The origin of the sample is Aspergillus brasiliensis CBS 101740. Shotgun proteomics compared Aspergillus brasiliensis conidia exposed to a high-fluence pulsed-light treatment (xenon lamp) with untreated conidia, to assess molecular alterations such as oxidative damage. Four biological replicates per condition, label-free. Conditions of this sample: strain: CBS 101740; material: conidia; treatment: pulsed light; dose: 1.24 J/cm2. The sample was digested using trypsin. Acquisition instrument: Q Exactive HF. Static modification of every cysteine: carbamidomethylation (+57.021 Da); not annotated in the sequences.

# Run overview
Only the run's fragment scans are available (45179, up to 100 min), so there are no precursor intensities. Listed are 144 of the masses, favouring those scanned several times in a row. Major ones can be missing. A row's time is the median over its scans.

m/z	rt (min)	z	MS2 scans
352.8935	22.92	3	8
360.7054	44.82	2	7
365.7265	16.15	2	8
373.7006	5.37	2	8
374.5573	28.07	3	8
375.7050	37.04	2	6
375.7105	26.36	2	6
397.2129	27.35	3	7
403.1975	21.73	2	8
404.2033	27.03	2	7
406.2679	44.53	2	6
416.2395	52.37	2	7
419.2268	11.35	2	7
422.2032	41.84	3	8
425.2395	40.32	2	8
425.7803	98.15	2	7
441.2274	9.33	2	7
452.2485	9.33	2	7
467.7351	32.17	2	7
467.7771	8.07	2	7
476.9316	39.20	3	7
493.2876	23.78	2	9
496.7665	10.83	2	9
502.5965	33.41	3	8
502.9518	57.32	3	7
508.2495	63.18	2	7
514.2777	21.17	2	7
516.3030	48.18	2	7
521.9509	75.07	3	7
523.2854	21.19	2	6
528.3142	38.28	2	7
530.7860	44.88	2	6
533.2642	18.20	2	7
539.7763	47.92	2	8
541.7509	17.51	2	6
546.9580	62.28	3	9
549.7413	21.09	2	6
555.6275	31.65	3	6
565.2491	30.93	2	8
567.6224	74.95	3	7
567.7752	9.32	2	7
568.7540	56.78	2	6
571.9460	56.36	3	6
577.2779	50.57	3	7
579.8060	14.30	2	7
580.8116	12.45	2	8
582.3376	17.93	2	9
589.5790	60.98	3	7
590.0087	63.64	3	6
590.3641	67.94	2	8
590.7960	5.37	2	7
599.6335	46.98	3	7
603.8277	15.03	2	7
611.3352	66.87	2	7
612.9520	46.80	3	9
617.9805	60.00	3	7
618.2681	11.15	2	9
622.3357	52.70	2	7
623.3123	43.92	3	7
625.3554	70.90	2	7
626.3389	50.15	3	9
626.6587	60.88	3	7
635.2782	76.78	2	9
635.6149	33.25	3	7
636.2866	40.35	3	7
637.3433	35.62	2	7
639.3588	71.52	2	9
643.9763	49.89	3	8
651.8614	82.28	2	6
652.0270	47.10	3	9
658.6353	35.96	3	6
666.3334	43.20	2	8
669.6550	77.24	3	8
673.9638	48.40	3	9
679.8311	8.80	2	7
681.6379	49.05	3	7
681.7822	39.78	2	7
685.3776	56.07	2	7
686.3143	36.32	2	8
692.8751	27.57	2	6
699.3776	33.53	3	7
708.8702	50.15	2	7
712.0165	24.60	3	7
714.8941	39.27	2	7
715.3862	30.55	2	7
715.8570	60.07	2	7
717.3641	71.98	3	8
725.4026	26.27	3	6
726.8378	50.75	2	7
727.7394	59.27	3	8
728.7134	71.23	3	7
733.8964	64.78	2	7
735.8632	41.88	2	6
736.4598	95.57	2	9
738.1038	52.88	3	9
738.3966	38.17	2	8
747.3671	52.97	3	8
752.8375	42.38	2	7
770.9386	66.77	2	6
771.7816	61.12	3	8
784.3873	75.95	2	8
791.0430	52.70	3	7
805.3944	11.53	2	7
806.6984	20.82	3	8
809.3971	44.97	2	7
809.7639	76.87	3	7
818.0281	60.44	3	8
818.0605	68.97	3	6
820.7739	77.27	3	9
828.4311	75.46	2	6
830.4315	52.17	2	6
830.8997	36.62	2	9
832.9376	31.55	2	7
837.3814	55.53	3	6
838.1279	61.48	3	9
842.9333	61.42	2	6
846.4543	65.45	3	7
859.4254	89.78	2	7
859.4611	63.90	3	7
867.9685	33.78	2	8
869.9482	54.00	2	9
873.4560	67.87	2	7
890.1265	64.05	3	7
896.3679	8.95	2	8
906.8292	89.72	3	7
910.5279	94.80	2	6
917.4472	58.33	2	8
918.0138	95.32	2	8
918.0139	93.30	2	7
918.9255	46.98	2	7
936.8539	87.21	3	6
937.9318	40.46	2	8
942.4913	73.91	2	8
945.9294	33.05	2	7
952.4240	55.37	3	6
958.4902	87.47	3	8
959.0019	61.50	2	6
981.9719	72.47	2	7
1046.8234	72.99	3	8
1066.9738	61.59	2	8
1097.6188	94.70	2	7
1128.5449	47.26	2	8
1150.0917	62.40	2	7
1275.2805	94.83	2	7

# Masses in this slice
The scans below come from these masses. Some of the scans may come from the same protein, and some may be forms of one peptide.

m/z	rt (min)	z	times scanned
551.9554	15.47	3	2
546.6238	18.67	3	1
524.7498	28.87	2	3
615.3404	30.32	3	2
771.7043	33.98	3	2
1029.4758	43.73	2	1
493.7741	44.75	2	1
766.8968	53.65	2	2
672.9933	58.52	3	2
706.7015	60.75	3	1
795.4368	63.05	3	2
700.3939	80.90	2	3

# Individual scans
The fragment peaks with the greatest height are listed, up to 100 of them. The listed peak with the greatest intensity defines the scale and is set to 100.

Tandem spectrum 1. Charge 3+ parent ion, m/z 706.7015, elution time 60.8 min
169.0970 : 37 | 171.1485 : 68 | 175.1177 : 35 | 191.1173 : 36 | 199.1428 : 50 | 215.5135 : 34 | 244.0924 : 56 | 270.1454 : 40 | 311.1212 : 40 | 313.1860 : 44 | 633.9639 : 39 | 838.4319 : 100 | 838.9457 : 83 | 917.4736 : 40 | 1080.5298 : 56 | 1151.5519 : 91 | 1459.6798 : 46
Best candidate: VVNEPTAAALAYGLEKEADR selected as M+1 [0.90]
From: Iron-sulfur cluster biogenesis chaperone, mitochondrial (ASPBRDRAFT_43214, A0A1L9UJH7)
Annotated peaks: {"175.12": "y1", "917.47": "y8", "1080.53": "y9", "1151.55": "y10", "838.43": "y16++", "199.14": "b2", "313.19": "b3", "171.15": "a2", "244.09": "int NE", "270.15": "int PTA"}

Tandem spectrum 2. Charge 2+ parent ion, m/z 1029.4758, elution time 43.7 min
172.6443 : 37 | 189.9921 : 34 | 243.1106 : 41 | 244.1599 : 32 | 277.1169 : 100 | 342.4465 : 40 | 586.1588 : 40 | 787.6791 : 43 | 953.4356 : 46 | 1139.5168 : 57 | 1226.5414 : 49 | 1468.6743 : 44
Best candidate: EFIAQNQSGEGTATAEEFK selected as M+1 [0.60]; else another sequence or form [0.40]
From: Iron-sulfur cluster biogenesis chaperone, mitochondrial (ASPBRDRAFT_43214, A0A1L9UJH7), if the peptide is right
Annotated peaks: {"1139.52": "y11", "1226.54": "y12", "1468.67": "y14", "277.12": "b2", "243.11": "int QN"}

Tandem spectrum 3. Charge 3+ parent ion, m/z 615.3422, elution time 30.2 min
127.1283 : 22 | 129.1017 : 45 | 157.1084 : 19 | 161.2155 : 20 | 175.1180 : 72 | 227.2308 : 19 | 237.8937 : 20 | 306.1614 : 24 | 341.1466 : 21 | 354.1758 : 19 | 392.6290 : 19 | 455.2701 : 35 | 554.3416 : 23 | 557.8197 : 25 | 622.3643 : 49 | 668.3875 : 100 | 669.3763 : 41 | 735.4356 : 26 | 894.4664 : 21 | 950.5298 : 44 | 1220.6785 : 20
Best candidate: RQAVVNPENTLFATKR [0.90]
From: Iron-sulfur cluster biogenesis chaperone, mitochondrial (ASPBRDRAFT_43214, A0A1L9UJH7)
Annotated peaks: {"175.12": "y1", "622.36": "y5", "735.44": "y6", "950.53": "y8", "455.27": "b4", "554.34": "b5", "668.39": "b6", "894.47": "b8", "157.11": "y1-H2O", "341.15": "int NPE"}

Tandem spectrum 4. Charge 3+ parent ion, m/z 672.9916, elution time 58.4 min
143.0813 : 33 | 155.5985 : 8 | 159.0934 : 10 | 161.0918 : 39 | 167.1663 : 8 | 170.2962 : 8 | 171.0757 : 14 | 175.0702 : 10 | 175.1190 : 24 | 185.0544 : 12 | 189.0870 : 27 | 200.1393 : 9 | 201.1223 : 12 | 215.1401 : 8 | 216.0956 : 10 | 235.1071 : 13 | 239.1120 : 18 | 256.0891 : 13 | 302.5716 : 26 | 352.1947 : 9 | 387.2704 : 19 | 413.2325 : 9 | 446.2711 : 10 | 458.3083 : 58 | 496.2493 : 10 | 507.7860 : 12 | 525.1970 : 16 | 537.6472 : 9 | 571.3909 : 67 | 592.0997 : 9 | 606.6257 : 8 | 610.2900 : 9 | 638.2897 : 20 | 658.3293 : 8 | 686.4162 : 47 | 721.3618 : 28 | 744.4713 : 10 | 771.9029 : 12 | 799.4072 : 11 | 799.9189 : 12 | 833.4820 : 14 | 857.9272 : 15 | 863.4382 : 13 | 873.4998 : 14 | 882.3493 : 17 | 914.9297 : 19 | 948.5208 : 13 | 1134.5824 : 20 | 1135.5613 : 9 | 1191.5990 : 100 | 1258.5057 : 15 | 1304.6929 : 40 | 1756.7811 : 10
Best candidate: STNGDTHLGGEDFDIALVR [0.99]
From: Iron-sulfur cluster biogenesis chaperone, mitochondrial (ASPBRDRAFT_43214, A0A1L9UJH7)
Annotated peaks: {"175.12": "y1", "387.27": "y3", "458.31": "y4", "571.39": "y5", "686.42": "y6", "833.48": "y7", "948.52": "y8", "1134.58": "y10", "1191.60": "y11", "1304.69": "y12", "721.36": "y13++", "771.90": "y14++", "857.93": "y16++", "914.93": "y17++", "189.09": "b2", "171.08": "b2-H2O", "161.09": "a2", "216.10": "int TN", "239.11": "int TH", "352.19": "int THL"}

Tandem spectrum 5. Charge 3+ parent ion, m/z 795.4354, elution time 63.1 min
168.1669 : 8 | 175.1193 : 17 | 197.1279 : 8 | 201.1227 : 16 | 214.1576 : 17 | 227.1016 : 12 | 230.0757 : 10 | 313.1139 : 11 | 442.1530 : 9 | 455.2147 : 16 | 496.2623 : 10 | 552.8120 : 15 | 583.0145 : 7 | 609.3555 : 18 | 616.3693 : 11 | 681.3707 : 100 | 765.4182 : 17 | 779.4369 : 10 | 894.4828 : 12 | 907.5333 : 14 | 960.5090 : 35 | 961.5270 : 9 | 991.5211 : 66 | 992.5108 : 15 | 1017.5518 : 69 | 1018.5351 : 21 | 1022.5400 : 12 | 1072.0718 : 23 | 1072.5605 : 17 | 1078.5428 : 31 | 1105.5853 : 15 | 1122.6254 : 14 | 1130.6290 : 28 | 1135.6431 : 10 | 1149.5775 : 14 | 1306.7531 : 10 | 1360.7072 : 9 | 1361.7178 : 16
Best candidate: QLAQTRPVVELASPETLTQFR [0.90]
From: Pre-mRNA-splicing ATP-dependent RNA helicase PRP28 (ASPBRDRAFT_55768, A0A1L9UHM7)
Annotated peaks: {"175.12": "y1", "765.42": "y6", "894.48": "y7", "991.52": "y8", "496.26": "y8++", "1078.54": "y9", "1149.58": "y10", "1072.07": "y19++", "1122.63": "b10", "1306.75": "b12", "1105.59": "b20++", "681.37": "b6-NH3", "552.81": "b10-H2O++", "609.36": "b11-H2O++", "214.16": "a2", "197.13": "int PV", "227.10": "int PE"}

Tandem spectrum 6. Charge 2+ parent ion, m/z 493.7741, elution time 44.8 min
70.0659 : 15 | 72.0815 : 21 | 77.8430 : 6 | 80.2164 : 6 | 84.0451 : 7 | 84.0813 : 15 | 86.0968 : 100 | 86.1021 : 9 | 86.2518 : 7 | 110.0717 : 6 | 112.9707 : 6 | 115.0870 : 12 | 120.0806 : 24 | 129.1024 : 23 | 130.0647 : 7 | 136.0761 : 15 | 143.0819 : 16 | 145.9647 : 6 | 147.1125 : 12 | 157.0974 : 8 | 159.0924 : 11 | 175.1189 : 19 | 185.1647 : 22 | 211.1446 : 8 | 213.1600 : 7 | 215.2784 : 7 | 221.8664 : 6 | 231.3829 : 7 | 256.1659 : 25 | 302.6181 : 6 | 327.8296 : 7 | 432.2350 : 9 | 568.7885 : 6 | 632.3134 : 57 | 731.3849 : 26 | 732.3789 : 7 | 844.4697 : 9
Best candidate: AALVAEWAR [0.99]
From: Pre-mRNA-splicing ATP-dependent RNA helicase PRP28 (ASPBRDRAFT_55768, A0A1L9UHM7)
Annotated peaks: {"175.12": "y1", "432.24": "y3", "632.31": "y5", "731.38": "y6", "844.47": "y7", "143.08": "b2", "256.17": "b3", "115.09": "a2", "185.16": "int LV-CO", "213.16": "int LV", "72.08": "immonium V", "84.05": "immonium E-H2O", "86.10": "immonium L/I", "159.09": "immonium W"}

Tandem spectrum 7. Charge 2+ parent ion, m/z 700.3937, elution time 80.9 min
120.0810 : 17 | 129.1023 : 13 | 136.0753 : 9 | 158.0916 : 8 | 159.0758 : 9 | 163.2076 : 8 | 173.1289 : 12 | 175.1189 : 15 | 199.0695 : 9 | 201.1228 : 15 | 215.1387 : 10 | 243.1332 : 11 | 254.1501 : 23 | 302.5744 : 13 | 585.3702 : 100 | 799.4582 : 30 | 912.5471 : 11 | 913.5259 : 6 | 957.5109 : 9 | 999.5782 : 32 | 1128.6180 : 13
Best candidate: ASLESLVDPLISR [0.99]
From: Iron-sulfur cluster biogenesis chaperone, mitochondrial (ASPBRDRAFT_43214, A0A1L9UJH7)
Annotated peaks: {"175.12": "y1", "585.37": "y5", "799.46": "y7", "912.55": "y8", "999.58": "y9", "1128.62": "y10", "159.08": "b2", "158.09": "y1-NH3", "254.15": "b3-H2O", "173.13": "int SL-CO", "201.12": "int SL", "215.14": "int LE-CO", "243.13": "int LE"}

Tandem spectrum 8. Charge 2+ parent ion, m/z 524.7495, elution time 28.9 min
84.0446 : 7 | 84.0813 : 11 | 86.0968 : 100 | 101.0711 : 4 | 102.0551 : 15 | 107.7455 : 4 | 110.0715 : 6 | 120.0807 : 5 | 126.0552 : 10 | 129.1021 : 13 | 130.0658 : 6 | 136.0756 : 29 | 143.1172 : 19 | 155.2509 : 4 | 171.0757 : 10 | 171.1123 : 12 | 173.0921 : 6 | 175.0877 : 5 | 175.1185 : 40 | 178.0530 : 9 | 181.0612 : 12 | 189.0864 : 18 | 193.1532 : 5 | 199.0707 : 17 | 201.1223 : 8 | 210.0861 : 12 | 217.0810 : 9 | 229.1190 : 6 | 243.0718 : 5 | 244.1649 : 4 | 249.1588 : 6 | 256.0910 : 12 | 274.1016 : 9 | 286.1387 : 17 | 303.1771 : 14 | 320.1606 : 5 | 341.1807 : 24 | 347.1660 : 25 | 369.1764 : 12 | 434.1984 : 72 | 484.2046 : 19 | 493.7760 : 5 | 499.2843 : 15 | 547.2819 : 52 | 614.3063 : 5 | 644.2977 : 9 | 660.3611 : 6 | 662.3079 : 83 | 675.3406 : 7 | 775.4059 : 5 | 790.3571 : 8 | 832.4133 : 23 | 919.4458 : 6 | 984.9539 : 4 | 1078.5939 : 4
Best candidate: ESGLDLSGDR [0.99]
From: Iron-sulfur cluster biogenesis chaperone, mitochondrial (ASPBRDRAFT_43214, A0A1L9UJH7)
Annotated peaks: {"175.12": "y1", "347.17": "y3", "434.20": "y4", "547.28": "y5", "662.31": "y6", "832.41": "y8", "919.45": "y9", "217.08": "b2", "274.10": "b3", "644.30": "y6-H2O", "199.07": "b2-H2O", "256.09": "b3-H2O", "369.18": "b4-H2O", "484.20": "b5-H2O", "102.06": "a1", "189.09": "a2", "143.12": "int GL-CO", "171.11": "int GL", "201.12": "int LS", "229.12": "int LD", "286.14": "int GLD", "84.04": "immonium E-H2O", "86.10": "immonium L/I"}

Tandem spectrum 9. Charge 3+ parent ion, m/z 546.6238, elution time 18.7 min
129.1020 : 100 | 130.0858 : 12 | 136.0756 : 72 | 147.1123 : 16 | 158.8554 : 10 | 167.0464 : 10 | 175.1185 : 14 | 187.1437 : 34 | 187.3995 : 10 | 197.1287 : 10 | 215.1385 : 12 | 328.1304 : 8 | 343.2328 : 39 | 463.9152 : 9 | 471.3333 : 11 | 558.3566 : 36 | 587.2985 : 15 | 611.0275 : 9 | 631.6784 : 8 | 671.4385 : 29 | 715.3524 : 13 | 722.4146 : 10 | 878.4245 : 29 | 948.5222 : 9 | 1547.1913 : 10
Best candidate: MKETAENYLSKPVK [0.90]
From: Iron-sulfur cluster biogenesis chaperone, mitochondrial (ASPBRDRAFT_43214, A0A1L9UJH7)
Annotated peaks: {"147.11": "y1", "343.23": "y3", "471.33": "y4", "558.36": "y5", "671.44": "y6", "129.10": "y1-H2O", "130.09": "y1-NH3", "197.13": "int PV", "136.08": "immonium Y"}

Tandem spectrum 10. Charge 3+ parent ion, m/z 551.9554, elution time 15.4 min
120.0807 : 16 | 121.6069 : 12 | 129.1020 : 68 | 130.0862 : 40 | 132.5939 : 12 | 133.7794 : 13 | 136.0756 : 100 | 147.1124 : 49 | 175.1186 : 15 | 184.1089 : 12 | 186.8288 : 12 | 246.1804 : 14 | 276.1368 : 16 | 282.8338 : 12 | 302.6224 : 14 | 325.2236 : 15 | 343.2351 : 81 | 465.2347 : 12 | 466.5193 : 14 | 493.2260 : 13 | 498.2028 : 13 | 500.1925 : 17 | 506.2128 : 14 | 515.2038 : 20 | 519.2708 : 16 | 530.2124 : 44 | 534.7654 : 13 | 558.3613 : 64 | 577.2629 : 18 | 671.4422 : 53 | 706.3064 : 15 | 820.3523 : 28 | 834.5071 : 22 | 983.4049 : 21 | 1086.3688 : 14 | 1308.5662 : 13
Compared with scan 9, the neutral mass is about 15.99 Da heavier. Recurring here: that scan's y1, y3, y5 and y6.
Best candidate: M(ox)KETAENYLSKPVK [0.99]
From: Iron-sulfur cluster biogenesis chaperone, mitochondrial (ASPBRDRAFT_43214, A0A1L9UJH7)
Annotated peaks: {"147.11": "y1", "246.18": "y2", "343.24": "y3", "558.36": "y5", "671.44": "y6", "834.51": "y7", "276.14": "b2", "577.26": "b5", "706.31": "b6", "820.35": "b7", "983.40": "b8", "129.10": "y1-H2O", "130.09": "y1-NH3", "325.22": "y3-H2O", "136.08": "immonium Y"}

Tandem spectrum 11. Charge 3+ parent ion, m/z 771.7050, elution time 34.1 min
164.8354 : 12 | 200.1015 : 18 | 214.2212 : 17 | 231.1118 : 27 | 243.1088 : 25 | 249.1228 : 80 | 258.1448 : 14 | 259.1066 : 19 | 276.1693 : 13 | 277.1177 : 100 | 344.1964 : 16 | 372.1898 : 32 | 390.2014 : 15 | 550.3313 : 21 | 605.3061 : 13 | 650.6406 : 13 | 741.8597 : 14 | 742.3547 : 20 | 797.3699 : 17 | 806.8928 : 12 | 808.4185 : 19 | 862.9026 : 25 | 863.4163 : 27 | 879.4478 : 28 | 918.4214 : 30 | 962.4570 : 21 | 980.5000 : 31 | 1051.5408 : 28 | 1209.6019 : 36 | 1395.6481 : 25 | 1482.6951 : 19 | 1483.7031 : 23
Best candidate: EFIAQNQSGEGTATAEEFKQK [0.99]
From: Iron-sulfur cluster biogenesis chaperone, mitochondrial (ASPBRDRAFT_43214, A0A1L9UJH7)
Annotated peaks: {"550.33": "y4", "808.42": "y6", "879.45": "y7", "980.50": "y8", "1051.54": "y9", "1209.60": "y11", "605.31": "y11++", "1395.65": "y13", "1482.70": "y14", "741.86": "y14++", "862.90": "y16++", "962.46": "y18++", "277.12": "b2", "390.20": "b3", "918.42": "b8", "258.14": "y2-NH3", "797.37": "y15-NH3++", "259.11": "b2-H2O", "372.19": "b3-H2O", "249.12": "a2", "200.10": "int AQ", "243.11": "int QN", "276.17": "int FK", "742.35": "y14++ iso1", "1483.70": "y14 iso1"}

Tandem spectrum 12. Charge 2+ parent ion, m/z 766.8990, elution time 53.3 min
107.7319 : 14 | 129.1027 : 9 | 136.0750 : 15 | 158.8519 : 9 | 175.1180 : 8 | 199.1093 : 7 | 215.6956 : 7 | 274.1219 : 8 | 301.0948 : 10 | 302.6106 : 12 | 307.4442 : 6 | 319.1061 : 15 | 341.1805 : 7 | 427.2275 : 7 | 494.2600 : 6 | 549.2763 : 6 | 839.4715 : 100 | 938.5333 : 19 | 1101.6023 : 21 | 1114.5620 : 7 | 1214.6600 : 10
Best candidate: ASCLYVPIANPATR [0.90]
From: Pre-mRNA-splicing ATP-dependent RNA helicase PRP28 (ASPBRDRAFT_55768, A0A1L9UHM7)
Annotated peaks: {"175.12": "y1", "839.47": "y8", "938.53": "y9", "1101.60": "y10", "319.11": "b3", "427.23": "y4-NH3", "301.09": "b3-H2O", "274.12": "int CL", "136.08": "immonium Y"}

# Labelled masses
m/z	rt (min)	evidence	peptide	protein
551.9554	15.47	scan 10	M(ox)KETAENYLSKPVK	Iron-sulfur cluster biogenesis chaperone, mitochondrial (A0A1L9UJH7)
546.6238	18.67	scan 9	MKETAENYLSKPVK	Iron-sulfur cluster biogenesis chaperone, mitochondrial (A0A1L9UJH7)
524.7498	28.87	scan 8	ESGLDLSGDR	Iron-sulfur cluster biogenesis chaperone, mitochondrial (A0A1L9UJH7)
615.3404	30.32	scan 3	RQAVVNPENTLFATKR	Iron-sulfur cluster biogenesis chaperone, mitochondrial (A0A1L9UJH7)
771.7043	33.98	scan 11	EFIAQNQSGEGTATAEEFKQK	Iron-sulfur cluster biogenesis chaperone, mitochondrial (A0A1L9UJH7)
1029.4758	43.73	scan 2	EFIAQNQSGEGTATAEEFK selected as M+1 (uncertain)	Iron-sulfur cluster biogenesis chaperone, mitochondrial (A0A1L9UJH7), if the peptide is right
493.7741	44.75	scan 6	AALVAEWAR	Pre-mRNA-splicing ATP-dependent RNA helicase PRP28 (A0A1L9UHM7)
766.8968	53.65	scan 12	ASCLYVPIANPATR	Pre-mRNA-splicing ATP-dependent RNA helicase PRP28 (A0A1L9UHM7)
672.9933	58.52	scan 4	STNGDTHLGGEDFDIALVR	Iron-sulfur cluster biogenesis chaperone, mitochondrial (A0A1L9UJH7)
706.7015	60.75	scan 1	VVNEPTAAALAYGLEKEADR selected as M+1	Iron-sulfur cluster biogenesis chaperone, mitochondrial (A0A1L9UJH7)
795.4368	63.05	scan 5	QLAQTRPVVELASPETLTQFR	Pre-mRNA-splicing ATP-dependent RNA helicase PRP28 (A0A1L9UHM7)
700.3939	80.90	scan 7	ASLESLVDPLISR	Iron-sulfur cluster biogenesis chaperone, mitochondrial (A0A1L9UJH7)

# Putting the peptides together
- Scans 1, 3, 4, 7, 8, 9, 10 and 11: 7 peptides of Iron-sulfur cluster biogenesis chaperone, mitochondrial (ASPBRDRAFT_43214, A0A1L9UJH7). These scans cover residues 98-113, 165-178, 210-229, 257-275, 284-293, 340-352 and 611-631 of its 666 residues. Scan 2 may belong here too.
- Scans 5, 6 and 12: 3 peptides of Pre-mRNA-splicing ATP-dependent RNA helicase PRP28 (ASPBRDRAFT_55768, A0A1L9UHM7). These scans cover residues 189-209, 338-351 and 420-428 of its 1395 residues.